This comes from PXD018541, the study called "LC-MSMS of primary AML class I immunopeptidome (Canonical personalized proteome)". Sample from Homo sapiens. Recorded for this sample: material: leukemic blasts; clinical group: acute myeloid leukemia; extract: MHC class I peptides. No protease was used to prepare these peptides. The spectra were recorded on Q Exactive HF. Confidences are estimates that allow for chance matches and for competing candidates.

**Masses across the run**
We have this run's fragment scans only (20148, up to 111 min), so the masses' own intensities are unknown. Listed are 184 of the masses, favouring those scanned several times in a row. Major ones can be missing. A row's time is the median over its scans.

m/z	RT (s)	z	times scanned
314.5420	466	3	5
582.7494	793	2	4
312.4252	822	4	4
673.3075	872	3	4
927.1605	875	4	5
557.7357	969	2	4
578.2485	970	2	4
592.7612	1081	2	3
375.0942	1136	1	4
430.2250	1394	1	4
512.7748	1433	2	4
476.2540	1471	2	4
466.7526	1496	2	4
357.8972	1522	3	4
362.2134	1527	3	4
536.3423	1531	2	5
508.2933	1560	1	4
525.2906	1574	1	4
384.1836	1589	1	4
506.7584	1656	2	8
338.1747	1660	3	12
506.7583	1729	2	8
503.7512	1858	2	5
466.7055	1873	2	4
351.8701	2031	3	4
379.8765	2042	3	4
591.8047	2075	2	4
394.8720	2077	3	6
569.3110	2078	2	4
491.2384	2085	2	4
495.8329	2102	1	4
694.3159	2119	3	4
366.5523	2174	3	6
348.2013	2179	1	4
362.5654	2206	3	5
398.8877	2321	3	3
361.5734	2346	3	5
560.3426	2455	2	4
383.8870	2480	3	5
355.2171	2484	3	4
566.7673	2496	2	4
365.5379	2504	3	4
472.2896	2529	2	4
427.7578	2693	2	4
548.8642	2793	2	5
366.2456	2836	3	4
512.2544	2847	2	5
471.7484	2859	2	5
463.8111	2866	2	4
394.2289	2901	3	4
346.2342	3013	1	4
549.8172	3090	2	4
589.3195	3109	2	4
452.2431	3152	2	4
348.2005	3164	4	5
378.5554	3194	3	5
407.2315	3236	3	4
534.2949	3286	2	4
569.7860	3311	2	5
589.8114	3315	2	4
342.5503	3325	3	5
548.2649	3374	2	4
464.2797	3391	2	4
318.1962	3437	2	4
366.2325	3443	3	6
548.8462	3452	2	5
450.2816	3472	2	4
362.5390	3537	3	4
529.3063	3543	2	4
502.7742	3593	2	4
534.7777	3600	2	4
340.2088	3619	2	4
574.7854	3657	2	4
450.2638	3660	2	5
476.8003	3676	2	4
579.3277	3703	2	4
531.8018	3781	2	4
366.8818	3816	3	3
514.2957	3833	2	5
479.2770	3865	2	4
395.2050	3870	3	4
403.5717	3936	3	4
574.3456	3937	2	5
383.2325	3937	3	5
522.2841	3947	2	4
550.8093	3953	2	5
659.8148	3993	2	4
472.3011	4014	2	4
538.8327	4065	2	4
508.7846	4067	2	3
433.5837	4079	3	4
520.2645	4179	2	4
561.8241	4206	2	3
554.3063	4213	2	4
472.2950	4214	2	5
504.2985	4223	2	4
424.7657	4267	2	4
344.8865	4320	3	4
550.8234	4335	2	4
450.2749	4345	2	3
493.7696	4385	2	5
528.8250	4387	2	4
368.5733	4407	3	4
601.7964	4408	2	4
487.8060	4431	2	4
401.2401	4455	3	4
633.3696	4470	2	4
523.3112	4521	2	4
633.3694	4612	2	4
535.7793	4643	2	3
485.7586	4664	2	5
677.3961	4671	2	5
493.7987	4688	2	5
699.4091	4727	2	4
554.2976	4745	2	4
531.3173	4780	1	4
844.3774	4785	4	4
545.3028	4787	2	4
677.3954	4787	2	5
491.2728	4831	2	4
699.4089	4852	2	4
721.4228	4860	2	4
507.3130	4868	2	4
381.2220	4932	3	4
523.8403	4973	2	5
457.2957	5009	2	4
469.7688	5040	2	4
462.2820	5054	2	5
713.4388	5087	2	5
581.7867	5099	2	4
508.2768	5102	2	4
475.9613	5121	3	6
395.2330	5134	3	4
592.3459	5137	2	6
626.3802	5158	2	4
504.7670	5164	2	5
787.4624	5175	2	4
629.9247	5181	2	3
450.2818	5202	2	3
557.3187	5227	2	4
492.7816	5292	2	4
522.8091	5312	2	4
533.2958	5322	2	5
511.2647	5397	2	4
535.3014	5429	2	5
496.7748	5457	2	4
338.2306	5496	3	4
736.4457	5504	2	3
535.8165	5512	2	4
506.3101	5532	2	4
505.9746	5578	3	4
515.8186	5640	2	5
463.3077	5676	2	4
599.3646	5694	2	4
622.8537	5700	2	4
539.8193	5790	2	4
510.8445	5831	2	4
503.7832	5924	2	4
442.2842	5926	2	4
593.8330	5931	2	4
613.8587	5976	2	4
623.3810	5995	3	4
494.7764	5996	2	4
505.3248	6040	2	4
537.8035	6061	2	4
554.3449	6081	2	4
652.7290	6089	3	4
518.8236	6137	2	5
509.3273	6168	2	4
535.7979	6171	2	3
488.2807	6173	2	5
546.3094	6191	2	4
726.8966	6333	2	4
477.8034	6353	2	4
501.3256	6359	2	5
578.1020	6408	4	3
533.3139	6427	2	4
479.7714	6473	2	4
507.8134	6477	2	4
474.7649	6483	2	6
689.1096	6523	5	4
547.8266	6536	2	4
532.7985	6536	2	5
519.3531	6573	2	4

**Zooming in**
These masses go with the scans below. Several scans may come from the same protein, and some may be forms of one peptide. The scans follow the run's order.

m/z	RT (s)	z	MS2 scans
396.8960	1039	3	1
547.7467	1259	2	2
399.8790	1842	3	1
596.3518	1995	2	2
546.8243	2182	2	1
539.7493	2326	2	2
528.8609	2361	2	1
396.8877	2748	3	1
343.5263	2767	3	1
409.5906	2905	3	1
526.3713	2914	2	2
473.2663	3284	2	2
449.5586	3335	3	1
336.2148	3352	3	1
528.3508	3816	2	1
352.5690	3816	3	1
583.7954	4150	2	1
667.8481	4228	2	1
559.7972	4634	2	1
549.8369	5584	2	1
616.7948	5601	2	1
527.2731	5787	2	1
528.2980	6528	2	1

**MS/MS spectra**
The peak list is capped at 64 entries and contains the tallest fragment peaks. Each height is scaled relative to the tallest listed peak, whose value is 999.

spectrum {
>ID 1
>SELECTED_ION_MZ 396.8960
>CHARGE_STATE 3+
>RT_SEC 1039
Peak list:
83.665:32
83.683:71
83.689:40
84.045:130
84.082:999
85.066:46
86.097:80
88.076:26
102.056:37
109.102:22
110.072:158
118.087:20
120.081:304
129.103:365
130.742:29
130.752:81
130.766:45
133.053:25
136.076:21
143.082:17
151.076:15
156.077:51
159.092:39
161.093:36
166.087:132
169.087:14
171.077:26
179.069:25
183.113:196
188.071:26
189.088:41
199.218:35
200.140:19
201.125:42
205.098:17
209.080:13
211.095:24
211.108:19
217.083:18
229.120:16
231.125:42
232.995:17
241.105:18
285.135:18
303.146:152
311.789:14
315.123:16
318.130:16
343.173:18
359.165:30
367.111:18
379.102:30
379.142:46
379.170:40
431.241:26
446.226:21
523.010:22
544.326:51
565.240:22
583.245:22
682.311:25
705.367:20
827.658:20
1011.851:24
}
Putative IDs:
#1 KTSEAKIKHF - confident, 99%
Source protein: DNA topoisomerase 2-beta (TOP2B, Q02880)
Peak annotations: 166.087 is y1, 303.146 is y2, 431.241 is y3, 544.326 is y4, 159.092 is b3(2+), 446.226 is b4, 285.135 is y2-H2O, 318.130 is int(TSE), 84.045 is imm(E-H2O), 84.082 is imm(K-NH3), 86.097 is imm(L/I), 102.056 is imm(E), 110.072 is imm(H), 120.081 is imm(F)

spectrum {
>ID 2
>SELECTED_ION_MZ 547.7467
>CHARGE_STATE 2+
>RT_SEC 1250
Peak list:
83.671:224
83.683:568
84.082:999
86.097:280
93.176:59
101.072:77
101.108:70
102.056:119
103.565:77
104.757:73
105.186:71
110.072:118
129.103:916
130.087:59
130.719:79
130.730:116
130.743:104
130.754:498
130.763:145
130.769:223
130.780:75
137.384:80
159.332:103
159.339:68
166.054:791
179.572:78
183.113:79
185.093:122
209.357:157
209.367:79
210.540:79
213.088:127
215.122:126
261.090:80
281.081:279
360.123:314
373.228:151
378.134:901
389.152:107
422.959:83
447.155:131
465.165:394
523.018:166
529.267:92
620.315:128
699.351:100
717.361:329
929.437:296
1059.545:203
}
Putative IDs:
#1 KIMEQSPDM(+15.99) - confident, 99%
Source protein: Transcription factor SOX-11 (SOX11, P35716) (or a close relative)
Peak annotations: 166.054 is y1, 281.081 is y2, 378.134 is y3, 465.165 is y4, 373.228 is b3, 717.361 is b6, 929.437 is b8, 360.123 is y3-H2O, 447.155 is y4-H2O, 699.351 is b6-H2O, 101.108 is a1, 389.152 is int(MEQ), 84.082 is imm(K-NH3), 86.097 is imm(L/I), 101.072 is imm(Q), 102.056 is imm(E)

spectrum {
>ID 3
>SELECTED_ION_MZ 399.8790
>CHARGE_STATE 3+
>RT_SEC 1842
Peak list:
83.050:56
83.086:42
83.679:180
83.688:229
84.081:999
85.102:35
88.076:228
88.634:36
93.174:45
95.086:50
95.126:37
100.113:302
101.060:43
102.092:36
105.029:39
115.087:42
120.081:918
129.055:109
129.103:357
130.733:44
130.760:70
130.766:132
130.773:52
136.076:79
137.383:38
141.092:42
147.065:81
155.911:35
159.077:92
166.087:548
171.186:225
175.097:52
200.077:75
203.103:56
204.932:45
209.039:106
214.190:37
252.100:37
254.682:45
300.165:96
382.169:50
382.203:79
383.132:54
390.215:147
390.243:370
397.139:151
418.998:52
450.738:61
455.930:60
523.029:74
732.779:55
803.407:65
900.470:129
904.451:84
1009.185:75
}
Putative IDs: no confident match

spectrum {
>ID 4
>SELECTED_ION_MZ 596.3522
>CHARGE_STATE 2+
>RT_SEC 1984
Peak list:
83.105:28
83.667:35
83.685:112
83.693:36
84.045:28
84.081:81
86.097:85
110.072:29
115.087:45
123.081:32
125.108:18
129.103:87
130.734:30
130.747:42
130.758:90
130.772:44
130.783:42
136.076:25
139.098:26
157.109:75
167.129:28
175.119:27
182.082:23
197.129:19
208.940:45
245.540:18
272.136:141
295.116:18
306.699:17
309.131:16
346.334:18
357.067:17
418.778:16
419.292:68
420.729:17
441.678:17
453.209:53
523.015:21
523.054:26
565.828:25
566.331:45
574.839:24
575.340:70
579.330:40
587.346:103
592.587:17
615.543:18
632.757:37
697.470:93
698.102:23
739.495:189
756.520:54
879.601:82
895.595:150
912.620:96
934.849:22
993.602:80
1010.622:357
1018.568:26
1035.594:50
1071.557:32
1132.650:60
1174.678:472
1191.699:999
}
Putative IDs:
#1 RTIVIRRDY - probable, 95%
Source protein: Small ribosomal subunit protein uS17 (RPS11, P62280)
Peak annotations: 182.082 is y1, 453.209 is y3, 1035.594 is y8, 739.495 is b6, 895.595 is b7, 1010.622 is b8, 1018.568 is y8-NH3, 993.602 is b8-NH3, 587.346 is parent-H2O(2+), 1191.699 is parent, 86.097 is imm(L/I), 136.076 is imm(Y)

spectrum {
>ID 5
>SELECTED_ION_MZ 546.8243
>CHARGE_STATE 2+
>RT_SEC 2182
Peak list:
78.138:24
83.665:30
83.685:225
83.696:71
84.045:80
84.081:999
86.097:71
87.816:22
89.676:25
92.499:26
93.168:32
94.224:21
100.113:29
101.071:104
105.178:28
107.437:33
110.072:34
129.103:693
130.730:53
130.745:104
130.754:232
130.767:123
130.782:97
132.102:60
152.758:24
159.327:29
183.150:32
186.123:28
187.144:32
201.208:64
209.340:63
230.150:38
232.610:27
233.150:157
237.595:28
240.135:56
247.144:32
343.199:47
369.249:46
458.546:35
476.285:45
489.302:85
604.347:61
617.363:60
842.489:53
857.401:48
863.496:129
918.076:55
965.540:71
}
Putative IDs:
#1 KTFVQKQTL - confident, 99%
Source protein: Zinc finger protein 710 (ZNF710, Q8N1W2)
Peak annotations: 132.102 is y1, 233.150 is y2, 489.302 is y4, 617.363 is y5, 863.496 is y7, 230.150 is b2, 476.285 is b4, 604.347 is b5, 343.199 is y3-H2O, 842.489 is b7-H2O, 84.045 is imm(Q-NH3), 84.081 is imm(K-NH3), 86.097 is imm(L/I), 101.071 is imm(Q)

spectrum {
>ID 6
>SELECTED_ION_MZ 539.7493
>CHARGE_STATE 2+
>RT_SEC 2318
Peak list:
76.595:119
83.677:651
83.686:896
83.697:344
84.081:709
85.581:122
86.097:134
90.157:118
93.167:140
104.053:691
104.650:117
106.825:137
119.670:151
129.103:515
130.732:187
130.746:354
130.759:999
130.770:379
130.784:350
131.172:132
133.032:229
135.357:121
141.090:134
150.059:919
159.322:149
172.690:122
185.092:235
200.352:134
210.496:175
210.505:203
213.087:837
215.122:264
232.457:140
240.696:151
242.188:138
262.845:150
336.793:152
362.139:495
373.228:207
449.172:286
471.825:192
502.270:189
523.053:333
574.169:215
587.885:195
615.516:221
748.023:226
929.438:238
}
Compared with scan 2, this peptide measures about 15.99 Da lighter. Recurring here: that scan's b3 and b8. Moved by the same mass: that scan's y1 to 150.059, y3 to 362.139, y4 to 449.172.
Putative IDs:
#1 KIMEQSPDM - confident, 99%
Source protein: Transcription factor SOX-11 (SOX11, P35716) (or a close relative)
Peak annotations: 150.059 is y1, 362.139 is y3, 449.172 is y4, 242.188 is b2, 373.228 is b3, 502.270 is b4, 929.438 is b8, 84.081 is imm(K-NH3), 86.097 is imm(L/I), 104.053 is imm(M)

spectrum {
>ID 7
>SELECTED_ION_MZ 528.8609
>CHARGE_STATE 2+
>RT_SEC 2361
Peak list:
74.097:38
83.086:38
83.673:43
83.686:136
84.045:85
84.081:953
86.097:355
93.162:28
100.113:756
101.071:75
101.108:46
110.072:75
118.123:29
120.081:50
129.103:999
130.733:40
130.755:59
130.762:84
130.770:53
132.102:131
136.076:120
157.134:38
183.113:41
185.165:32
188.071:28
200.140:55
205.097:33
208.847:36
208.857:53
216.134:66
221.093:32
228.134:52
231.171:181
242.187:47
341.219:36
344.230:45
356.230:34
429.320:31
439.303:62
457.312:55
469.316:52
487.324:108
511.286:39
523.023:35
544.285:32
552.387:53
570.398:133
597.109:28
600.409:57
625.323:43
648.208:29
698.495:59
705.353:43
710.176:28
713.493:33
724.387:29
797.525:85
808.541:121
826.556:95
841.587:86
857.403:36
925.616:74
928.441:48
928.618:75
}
Putative IDs:
#1 KSKILKQVI - confident, 99%
Source protein: DNA mismatch repair protein Msh6 (MSH6, P52701)
Peak annotations: 132.102 is y1, 231.171 is y2, 487.324 is y4, 600.409 is y5, 713.493 is y6, 841.587 is y7, 928.618 is y8, 216.134 is b2, 344.230 is b3, 457.312 is b4, 570.398 is b5, 698.495 is b6, 826.556 is b7, 925.616 is b8, 341.219 is y3-H2O, 469.316 is y4-H2O, 439.303 is b4-H2O, 552.387 is b5-H2O, 808.541 is b7-H2O, 101.108 is a1, 429.320 is a4, 356.230 is int(KQV), 84.045 is imm(Q-NH3), 84.081 is imm(K-NH3), 86.097 is imm(L/I), 101.071 is imm(Q)

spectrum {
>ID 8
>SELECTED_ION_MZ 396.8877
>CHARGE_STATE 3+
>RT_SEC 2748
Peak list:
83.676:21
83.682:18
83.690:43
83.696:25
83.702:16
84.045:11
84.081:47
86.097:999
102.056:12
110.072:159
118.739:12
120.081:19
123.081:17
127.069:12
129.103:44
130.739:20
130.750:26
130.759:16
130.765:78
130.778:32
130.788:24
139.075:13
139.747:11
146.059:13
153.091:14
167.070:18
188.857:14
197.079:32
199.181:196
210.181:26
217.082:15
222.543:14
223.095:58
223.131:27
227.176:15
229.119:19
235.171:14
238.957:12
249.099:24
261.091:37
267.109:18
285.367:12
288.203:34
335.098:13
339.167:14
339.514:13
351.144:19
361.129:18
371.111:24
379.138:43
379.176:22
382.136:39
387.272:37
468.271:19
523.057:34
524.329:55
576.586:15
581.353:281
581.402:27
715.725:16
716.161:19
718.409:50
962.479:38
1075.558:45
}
Putative IDs:
#1 LLDEHGHVRI - confident, 99%
Source protein: Beta-adrenergic receptor kinase 1 (GRK2, P25098)
Peak annotations: 288.203 is y2, 387.272 is y3, 524.329 is y4, 581.353 is y5, 718.409 is y6, 962.479 is y8, 1075.558 is y9, 227.176 is b2, 199.181 is a2, 229.119 is int(LD), 249.099 is int(EH-H2O), 267.109 is int(EH), 382.136 is int(DEH), 84.045 is imm(E-H2O), 86.097 is imm(L/I), 102.056 is imm(E), 110.072 is imm(H)

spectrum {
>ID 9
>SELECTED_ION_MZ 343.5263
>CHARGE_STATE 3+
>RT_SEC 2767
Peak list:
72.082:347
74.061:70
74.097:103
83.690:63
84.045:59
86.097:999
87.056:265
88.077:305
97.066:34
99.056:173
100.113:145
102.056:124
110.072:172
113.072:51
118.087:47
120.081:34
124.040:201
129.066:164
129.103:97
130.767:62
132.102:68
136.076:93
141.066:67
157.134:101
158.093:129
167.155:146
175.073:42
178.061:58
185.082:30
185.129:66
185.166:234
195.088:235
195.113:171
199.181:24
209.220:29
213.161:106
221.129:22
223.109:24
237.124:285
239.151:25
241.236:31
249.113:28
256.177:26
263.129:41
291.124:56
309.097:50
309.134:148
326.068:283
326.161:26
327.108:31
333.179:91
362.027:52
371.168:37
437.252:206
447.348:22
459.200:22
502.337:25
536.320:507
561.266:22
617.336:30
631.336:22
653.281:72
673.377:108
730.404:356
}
Putative IDs:
#1 NALGHVRYV - confident, 99%
Source protein: 1-acyl-sn-glycerol-3-phosphate acyltransferase epsilon (AGPAT5, Q9NUQ2)
Peak annotations: 118.087 is y1, 437.252 is y3, 536.320 is y4, 673.377 is y5, 730.404 is y6, 87.056 is a1, 158.093 is a2, 157.134 is int(AL-CO), 185.129 is int(AL), 195.088 is int(GH), 256.177 is int(VR), 72.082 is imm(V), 86.097 is imm(L/I), 110.072 is imm(H), 136.076 is imm(Y)

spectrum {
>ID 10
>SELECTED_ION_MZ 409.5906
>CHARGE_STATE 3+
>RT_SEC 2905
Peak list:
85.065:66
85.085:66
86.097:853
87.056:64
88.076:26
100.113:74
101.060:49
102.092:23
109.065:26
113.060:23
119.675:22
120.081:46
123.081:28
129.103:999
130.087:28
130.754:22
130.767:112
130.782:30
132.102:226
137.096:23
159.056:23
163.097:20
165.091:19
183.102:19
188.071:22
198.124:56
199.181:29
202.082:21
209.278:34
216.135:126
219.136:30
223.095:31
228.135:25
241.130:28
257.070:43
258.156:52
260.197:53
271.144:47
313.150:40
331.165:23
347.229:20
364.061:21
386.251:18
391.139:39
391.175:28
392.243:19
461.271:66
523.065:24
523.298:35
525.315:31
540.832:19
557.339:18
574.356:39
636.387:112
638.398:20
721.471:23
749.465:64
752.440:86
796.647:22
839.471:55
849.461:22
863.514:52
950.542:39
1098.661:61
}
Putative IDs:
#1 KTRPGLLNSKL - confident, 99%
Source protein: Lon protease homolog 2, peroxisomal (LONP2, Q86WA8)
Peak annotations: 132.102 is y1, 260.197 is y2, 347.229 is y3, 461.271 is y4, 574.356 is y5, 1098.661 is y10, 386.251 is b3, 540.832 is y10-H2O(2+), 523.298 is b5-NH3, 636.387 is b6-NH3, 749.465 is b7-NH3, 863.514 is b8-NH3, 950.542 is b9-NH3, 86.097 is imm(L/I), 87.056 is imm(N)

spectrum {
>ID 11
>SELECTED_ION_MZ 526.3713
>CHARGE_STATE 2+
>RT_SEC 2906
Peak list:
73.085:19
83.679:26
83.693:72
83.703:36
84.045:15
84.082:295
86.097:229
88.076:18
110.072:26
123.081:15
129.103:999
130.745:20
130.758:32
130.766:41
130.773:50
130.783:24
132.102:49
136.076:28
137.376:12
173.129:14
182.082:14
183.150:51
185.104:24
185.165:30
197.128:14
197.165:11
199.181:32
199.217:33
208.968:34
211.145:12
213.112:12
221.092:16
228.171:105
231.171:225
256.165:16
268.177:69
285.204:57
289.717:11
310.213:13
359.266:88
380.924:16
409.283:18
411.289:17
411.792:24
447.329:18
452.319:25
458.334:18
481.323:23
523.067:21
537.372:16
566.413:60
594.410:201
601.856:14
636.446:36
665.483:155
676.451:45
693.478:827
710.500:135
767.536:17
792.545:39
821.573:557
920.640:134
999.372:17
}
Putative IDs:
#1 KRPVIVKVL - confident, 99%
Source protein: Gamma-interferon-inducible protein 16 (IFI16, Q16666)
Peak annotations: 132.102 is y1, 231.171 is y2, 359.266 is y3, 458.334 is y4, 767.536 is y7, 285.204 is b2, 481.323 is b4, 594.410 is b5, 693.478 is b6, 821.573 is b7, 411.289 is b7(2+), 920.640 is b8, 268.177 is b2-NH3, 676.451 is b6-NH3, 566.413 is a5, 665.483 is a6, 197.128 is int(PV), 228.171 is int(VK), 310.213 is int(PVI), 409.283 is int(PVIV), 636.446 is int(PVIVKV), 84.082 is imm(K-NH3), 86.097 is imm(L/I)

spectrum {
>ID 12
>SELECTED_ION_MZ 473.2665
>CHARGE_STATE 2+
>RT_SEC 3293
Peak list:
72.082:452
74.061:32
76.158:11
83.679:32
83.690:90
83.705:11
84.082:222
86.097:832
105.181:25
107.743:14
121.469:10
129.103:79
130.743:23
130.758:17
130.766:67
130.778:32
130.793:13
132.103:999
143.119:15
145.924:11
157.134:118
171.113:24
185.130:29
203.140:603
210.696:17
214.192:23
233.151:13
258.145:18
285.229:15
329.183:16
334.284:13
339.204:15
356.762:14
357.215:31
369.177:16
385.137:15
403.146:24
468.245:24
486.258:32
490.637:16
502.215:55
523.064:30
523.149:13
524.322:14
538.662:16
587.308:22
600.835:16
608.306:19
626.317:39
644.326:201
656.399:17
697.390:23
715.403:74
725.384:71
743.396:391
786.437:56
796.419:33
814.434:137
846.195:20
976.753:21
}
Putative IDs:
#1 KLDETGVAL - confident, 99%
Source protein: DNA topoisomerase 2-beta (TOP2B, Q02880)
Peak annotations: 132.103 is y1, 203.140 is y2, 357.215 is b3, 486.258 is b4, 587.308 is b5, 644.326 is b6, 743.396 is b7, 814.434 is b8, 185.130 is y2-H2O, 339.204 is b3-H2O, 468.245 is b4-H2O, 626.317 is b6-H2O, 725.384 is b7-H2O, 796.419 is b8-H2O, 214.192 is a2, 715.403 is a7, 786.437 is a8, 143.119 is int(VA-CO), 171.113 is int(VA), 258.145 is int(TGV), 329.183 is int(TGVA), 403.146 is int(DETG), 72.082 is imm(V), 74.061 is imm(T), 84.082 is imm(K-NH3), 86.097 is imm(L/I)

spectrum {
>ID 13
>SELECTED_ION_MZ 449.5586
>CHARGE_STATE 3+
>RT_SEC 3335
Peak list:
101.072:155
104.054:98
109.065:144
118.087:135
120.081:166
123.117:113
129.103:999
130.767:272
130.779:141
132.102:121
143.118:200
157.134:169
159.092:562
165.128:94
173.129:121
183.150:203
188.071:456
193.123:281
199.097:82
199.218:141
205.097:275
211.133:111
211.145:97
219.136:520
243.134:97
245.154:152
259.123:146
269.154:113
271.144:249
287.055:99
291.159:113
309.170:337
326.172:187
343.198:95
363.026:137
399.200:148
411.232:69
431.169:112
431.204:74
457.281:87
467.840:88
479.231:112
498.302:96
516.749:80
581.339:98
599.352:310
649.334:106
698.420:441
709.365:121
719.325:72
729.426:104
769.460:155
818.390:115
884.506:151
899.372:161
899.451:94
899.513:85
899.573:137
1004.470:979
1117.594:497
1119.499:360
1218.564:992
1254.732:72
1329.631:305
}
Putative IDs:
#1 KVDERWRDGW - confident, 99%
Source protein: FAD-linked sulfhydryl oxidase ALR (GFER, P55789)
Peak annotations: 205.097 is y1, 719.325 is y5, 1004.470 is y7, 1119.499 is y8, 1218.564 is y9, 343.198 is b3, 211.145 is b2-NH3, 326.172 is b3-NH3, 399.200 is b6-NH3(2+), 159.092 is imm(W)

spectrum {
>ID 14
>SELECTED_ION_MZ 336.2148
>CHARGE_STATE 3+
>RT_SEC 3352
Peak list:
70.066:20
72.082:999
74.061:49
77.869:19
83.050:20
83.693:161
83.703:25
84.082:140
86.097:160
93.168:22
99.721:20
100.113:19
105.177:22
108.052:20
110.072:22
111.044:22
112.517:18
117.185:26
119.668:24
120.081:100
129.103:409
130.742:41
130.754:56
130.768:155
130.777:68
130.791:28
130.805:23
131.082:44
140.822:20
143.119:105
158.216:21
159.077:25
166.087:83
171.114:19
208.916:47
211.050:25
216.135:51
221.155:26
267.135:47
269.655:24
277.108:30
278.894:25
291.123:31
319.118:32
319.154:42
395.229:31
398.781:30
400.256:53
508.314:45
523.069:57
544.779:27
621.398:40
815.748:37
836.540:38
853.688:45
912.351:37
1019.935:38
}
Putative IDs:
#1 VASKILKTF - confident, 99%
Source protein: Ligand-dependent nuclear receptor-interacting factor 1 (LRIF1, Q5T3J3)
Peak annotations: 166.087 is y1, 267.135 is y2, 395.229 is y3, 508.314 is y4, 621.398 is y5, 171.114 is b2, 143.119 is a2, 131.082 is int(AS-CO), 159.077 is int(AS), 216.135 is int(SK), 400.256 is int(ASKI), 72.082 is imm(V), 74.061 is imm(T), 84.082 is imm(K-NH3), 86.097 is imm(L/I), 120.081 is imm(F)

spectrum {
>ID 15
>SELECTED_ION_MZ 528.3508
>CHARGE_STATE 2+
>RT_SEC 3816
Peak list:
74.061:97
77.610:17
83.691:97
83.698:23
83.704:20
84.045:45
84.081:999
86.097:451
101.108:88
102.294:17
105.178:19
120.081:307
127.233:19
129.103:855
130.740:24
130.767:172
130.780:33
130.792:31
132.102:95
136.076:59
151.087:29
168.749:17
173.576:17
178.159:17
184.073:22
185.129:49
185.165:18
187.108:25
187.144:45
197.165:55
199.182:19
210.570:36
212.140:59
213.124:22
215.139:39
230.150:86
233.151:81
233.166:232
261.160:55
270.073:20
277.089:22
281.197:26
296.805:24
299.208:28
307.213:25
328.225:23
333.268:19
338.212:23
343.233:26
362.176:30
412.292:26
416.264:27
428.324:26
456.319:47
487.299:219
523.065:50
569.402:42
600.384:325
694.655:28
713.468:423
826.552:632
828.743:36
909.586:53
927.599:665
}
Putative IDs:
#1 KTLLLARQL - confident, 99%
Source protein: G-protein-signaling modulator 2 (GPSM2, P81274)
Peak annotations: 132.102 is y1, 416.264 is y3, 487.299 is y4, 600.384 is y5, 713.468 is y6, 826.552 is y7, 927.599 is y8, 230.150 is b2, 343.233 is b3, 456.319 is b4, 569.402 is b5, 909.586 is y8-H2O, 212.140 is b2-H2O, 213.124 is b2-NH3, 101.108 is a1, 428.324 is a4, 185.129 is int(LA), 187.144 is int(TL-CO), 215.139 is int(TL), 328.225 is int(TLL), 74.061 is imm(T), 84.045 is imm(Q-NH3), 84.081 is imm(K-NH3), 86.097 is imm(L/I)

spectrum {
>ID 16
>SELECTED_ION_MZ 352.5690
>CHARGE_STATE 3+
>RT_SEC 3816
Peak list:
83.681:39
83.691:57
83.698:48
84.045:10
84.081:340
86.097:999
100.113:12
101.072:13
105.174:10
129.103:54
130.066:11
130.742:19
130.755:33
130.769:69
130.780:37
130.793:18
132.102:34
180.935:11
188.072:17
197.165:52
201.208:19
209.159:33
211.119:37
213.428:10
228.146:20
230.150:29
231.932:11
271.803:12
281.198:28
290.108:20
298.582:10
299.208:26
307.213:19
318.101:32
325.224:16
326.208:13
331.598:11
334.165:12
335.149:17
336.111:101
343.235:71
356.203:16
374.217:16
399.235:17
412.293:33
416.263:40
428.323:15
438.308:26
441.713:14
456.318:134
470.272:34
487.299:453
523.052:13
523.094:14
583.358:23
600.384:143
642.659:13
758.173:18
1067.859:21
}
Same neutral mass as scan 15, in a different charge state and at about the same time. The peaks in common include that scan's b2, b3, b4, y1, y3, y4 and y5.
Putative IDs:
#1 KTLLLARQL - confident, 99%
Source protein: G-protein-signaling modulator 2 (GPSM2, P81274)
Peak annotations: 132.102 is y1, 416.263 is y3, 487.299 is y4, 600.384 is y5, 230.150 is b2, 343.235 is b3, 456.318 is b4, 399.235 is y3-NH3, 470.272 is y4-NH3, 583.358 is y5-NH3, 325.224 is b3-H2O, 326.208 is b3-NH3, 438.308 is b4-H2O, 428.323 is a4, 228.146 is int(AR), 356.203 is int(ARQ), 84.045 is imm(Q-NH3), 84.081 is imm(K-NH3), 86.097 is imm(L/I), 101.072 is imm(Q)

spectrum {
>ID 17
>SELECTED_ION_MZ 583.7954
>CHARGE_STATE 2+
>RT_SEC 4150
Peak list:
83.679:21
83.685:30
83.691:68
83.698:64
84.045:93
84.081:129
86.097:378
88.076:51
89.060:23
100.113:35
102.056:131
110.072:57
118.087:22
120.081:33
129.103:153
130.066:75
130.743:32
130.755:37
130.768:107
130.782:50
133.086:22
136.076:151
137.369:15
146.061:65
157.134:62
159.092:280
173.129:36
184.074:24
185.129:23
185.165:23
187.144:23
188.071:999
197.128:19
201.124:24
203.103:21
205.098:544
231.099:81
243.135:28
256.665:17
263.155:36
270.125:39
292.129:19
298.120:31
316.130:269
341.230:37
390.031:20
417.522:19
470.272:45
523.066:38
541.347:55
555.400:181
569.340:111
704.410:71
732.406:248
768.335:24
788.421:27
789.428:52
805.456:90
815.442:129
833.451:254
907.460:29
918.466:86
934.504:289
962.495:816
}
Putative IDs:
#1 LAREVYTEW - confident, 99%
Source protein: Transcription elongation factor A N-terminal and central domain-containing protein 2 (TCEANC2, Q96MN5)
Peak annotations: 205.098 is y1, 185.129 is b2, 341.230 is b3, 470.272 is b4, 569.340 is b5, 732.406 is b6, 833.451 is b7, 962.495 is b8, 316.130 is y2-H2O, 815.442 is b7-H2O, 157.134 is a2, 541.347 is a5, 704.410 is a6, 805.456 is a7, 934.504 is a8, 203.103 is int(TE-CO), 231.099 is int(TE), 84.045 is imm(E-H2O), 86.097 is imm(L/I), 102.056 is imm(E), 136.076 is imm(Y), 159.092 is imm(W)

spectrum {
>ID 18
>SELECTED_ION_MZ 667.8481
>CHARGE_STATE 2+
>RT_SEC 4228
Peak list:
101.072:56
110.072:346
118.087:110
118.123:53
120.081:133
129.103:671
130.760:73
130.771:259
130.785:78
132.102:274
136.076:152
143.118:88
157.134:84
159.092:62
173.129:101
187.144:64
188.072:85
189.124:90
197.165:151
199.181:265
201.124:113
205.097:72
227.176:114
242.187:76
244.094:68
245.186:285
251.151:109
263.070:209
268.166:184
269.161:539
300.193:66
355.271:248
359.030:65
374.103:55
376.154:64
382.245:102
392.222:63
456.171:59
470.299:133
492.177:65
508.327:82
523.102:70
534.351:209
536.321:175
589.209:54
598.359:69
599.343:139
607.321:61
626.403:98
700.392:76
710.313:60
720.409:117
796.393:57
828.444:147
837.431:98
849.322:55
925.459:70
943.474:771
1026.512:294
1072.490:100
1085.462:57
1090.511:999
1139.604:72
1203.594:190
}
Putative IDs:
#1 KLIDETQDM(+15.99)LL - confident, 99%
Source protein: E3 ubiquitin-protein ligase UBR4 (UBR4, Q5T4S7)
Peak annotations: 132.102 is y1, 245.186 is y2, 392.222 is y3, 242.187 is b2, 355.271 is b3, 470.299 is b4, 599.343 is b5, 700.392 is b6, 828.444 is b7, 943.474 is b8, 1090.511 is b9, 1203.594 is b10, 227.176 is y2-H2O, 925.459 is b8-H2O, 1026.512 is b9-CH4SO, 1072.490 is b9-H2O, 1139.604 is b10-CH4SO, 376.154 is int(DM(+15.99)L), 492.177 is int(TQDM(+15.99)), 101.072 is imm(Q)

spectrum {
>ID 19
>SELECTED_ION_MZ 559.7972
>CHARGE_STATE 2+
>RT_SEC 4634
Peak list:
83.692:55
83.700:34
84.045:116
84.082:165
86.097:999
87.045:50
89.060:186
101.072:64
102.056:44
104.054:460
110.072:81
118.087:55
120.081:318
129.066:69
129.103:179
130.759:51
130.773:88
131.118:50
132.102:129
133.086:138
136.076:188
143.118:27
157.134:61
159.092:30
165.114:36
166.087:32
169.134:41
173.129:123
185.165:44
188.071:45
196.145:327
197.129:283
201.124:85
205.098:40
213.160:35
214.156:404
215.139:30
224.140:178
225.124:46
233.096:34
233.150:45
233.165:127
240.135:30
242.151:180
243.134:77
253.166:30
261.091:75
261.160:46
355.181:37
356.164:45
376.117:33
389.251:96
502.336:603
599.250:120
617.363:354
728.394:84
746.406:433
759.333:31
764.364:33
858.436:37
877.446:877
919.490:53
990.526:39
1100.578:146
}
Putative IDs:
#1 QIMEDLRTL - confident, 99%
Source protein: Sin3 histone deacetylase corepressor complex component SDS3 (SUDS3, Q9H7L9)
Peak annotations: 132.102 is y1, 233.150 is y2, 389.251 is y3, 502.336 is y4, 617.363 is y5, 746.406 is y6, 877.446 is y7, 990.526 is y8, 242.151 is b2, 215.139 is y2-H2O, 728.394 is y6-H2O, 224.140 is b2-H2O, 225.124 is b2-NH3, 355.181 is b3-H2O, 356.164 is b3-NH3, 599.250 is b5-H2O, 101.072 is a1, 214.156 is a2, 233.096 is int(ME-CO), 261.091 is int(ME), 376.117 is int(MED), 84.045 is imm(E-H2O), 86.097 is imm(L/I), 102.056 is imm(E), 104.054 is imm(M)

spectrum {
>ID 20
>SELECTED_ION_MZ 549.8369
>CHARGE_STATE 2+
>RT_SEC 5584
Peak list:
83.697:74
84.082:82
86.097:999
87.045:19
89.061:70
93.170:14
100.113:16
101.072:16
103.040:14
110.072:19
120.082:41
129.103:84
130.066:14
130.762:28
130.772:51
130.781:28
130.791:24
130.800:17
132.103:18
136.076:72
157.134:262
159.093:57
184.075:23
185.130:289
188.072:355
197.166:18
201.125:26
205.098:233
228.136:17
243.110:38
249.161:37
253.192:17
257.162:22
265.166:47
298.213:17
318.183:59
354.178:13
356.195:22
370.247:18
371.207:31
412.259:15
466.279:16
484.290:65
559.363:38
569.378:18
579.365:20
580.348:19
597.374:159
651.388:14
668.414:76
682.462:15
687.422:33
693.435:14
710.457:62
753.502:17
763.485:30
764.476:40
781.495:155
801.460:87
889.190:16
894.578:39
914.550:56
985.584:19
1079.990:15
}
Putative IDs:
#1 IALNQKLLW - confident, 99%
Source protein: PI-PLC X domain-containing protein 1 (PLCXD1, Q9NUJ7)
Peak annotations: 205.098 is y1, 318.183 is y2, 559.363 is y4, 687.422 is y5, 801.460 is y6, 914.550 is y7, 985.584 is y8, 185.130 is b2, 298.213 is b3, 412.259 is b4, 668.414 is b6, 781.495 is b7, 894.578 is b8, 651.388 is b6-NH3, 763.485 is b7-H2O, 764.476 is b7-NH3, 157.134 is a2, 753.502 is a7, 228.136 is int(LN), 243.110 is int(NQ), 257.162 is int(QK), 356.195 is int(LNQ), 370.247 is int(QKL), 371.207 is int(NQK), 484.290 is int(LNQK), 84.082 is imm(K-NH3), 86.097 is imm(L/I), 101.072 is imm(Q), 159.093 is imm(W)

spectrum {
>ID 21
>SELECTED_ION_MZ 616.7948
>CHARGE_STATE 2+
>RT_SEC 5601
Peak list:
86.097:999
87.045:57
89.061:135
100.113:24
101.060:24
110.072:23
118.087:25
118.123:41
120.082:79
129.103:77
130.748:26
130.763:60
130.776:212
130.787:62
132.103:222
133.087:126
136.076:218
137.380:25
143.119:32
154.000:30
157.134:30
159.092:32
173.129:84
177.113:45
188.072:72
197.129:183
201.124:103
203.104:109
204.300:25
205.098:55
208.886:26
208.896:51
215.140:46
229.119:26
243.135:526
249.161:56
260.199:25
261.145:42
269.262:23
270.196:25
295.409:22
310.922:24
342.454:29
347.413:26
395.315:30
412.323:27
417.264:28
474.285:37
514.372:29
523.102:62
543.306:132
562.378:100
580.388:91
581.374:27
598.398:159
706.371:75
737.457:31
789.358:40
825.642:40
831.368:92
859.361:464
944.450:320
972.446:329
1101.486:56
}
Putative IDs: unknown

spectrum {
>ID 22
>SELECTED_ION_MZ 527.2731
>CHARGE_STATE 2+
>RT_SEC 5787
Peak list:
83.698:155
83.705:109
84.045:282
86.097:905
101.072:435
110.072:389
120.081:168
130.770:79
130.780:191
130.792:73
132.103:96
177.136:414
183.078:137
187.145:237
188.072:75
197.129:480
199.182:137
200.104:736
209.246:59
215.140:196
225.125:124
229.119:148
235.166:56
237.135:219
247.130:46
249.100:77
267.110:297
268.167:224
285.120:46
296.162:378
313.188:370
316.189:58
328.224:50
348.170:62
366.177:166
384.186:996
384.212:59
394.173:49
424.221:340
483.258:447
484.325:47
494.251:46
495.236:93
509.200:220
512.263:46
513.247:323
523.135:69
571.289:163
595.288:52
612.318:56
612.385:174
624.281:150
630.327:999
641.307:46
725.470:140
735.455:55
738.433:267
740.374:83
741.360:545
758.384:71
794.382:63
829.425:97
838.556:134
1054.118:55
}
Putative IDs:
#1 (-17.03)-QLAQFVHEV - confident, 99%
Source protein: ATP-dependent DNA helicase DDX11 (DDX11, Q96FC9) (or a close relative)
Peak annotations: 247.130 is y2, 384.186 is y3, 483.258 is y4, 630.327 is y5, 758.384 is y6, 829.425 is y7, 225.125 is b2, 296.162 is b3, 424.221 is b4, 571.289 is b5, 229.119 is y2-H2O, 366.177 is y3-H2O, 612.318 is y5-H2O, 740.374 is y6-H2O, 741.360 is y6-NH3, 84.045 is a1, 197.129 is a2, 268.167 is a3, 200.104 is int(AQ), 237.135 is int(VH), 249.100 is int(HE-H2O), 267.110 is int(HE), 313.188 is int(LAQ), 512.263 is int(QFVH), 513.247 is int(FVHE), 86.097 is imm(L/I), 101.072 is imm(Q), 110.072 is imm(H), 120.081 is imm(F)

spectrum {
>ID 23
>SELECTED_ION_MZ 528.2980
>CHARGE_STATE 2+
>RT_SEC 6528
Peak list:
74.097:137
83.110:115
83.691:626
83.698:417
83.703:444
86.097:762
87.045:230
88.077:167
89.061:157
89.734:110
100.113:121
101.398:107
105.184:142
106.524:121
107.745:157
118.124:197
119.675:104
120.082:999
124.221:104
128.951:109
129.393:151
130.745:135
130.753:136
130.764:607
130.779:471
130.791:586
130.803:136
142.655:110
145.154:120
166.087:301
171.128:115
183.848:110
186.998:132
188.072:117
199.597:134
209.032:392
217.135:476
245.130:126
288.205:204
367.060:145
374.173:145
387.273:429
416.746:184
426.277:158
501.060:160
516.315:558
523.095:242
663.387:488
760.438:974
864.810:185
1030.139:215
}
Putative IDs:
#1 (-17.03)-QLAPFEVRL - confident, 99%
Source protein: Integrator complex subunit 5 (INTS5, Q6P9B9)
Peak annotations: 288.205 is y2, 387.273 is y3, 516.315 is y4, 663.387 is y5, 760.438 is y6, 374.173 is int(PFE), 86.097 is imm(L/I), 120.082 is imm(F)

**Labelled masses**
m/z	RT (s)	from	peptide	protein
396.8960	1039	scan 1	KTSEAKIKHF	TOP2B
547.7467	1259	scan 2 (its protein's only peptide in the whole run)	KIMEQSPDM(+15.99)	SOX11 (or a close relative) (rests on one peptide)
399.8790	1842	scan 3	unknown	-
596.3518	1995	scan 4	RTIVIRRDY	RPS11
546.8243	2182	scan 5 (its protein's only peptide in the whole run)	KTFVQKQTL	ZNF710 (rests on one peptide)
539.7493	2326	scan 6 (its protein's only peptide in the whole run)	KIMEQSPDM	SOX11 (or a close relative) (rests on one peptide)
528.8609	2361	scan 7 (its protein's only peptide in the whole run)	KSKILKQVI	MSH6 (rests on one peptide)
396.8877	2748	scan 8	LLDEHGHVRI	GRK2
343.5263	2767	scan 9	NALGHVRYV	AGPAT5
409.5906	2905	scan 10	KTRPGLLNSKL	LONP2
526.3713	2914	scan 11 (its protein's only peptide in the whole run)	KRPVIVKVL	IFI16 (rests on one peptide)
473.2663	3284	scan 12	KLDETGVAL	TOP2B
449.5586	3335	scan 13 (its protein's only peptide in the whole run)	KVDERWRDGW	GFER (rests on one peptide)
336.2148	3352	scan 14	VASKILKTF	LRIF1
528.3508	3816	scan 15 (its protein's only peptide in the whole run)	KTLLLARQL	GPSM2 (rests on one peptide)
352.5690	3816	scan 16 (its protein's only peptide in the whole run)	KTLLLARQL	GPSM2 (rests on one peptide)
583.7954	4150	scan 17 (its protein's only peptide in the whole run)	LAREVYTEW	TCEANC2 (rests on one peptide)
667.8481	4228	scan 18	KLIDETQDM(+15.99)LL	UBR4
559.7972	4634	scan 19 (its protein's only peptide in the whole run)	QIMEDLRTL	SUDS3 (rests on one peptide)
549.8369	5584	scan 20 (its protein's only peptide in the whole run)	IALNQKLLW	PLCXD1 (rests on one peptide)
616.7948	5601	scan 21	unknown	-
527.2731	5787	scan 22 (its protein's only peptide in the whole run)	(-17.03)-QLAQFVHEV	DDX11 (or a close relative) (rests on one peptide)
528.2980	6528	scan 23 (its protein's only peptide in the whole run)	(-17.03)-QLAPFEVRL	INTS5 (rests on one peptide)

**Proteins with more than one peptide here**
- Scans 1 and 12: 2 peptides of DNA topoisomerase 2-beta (TOP2B, Q02880). These scans cover residues 221-230 and 299-307 of its 1626 residues.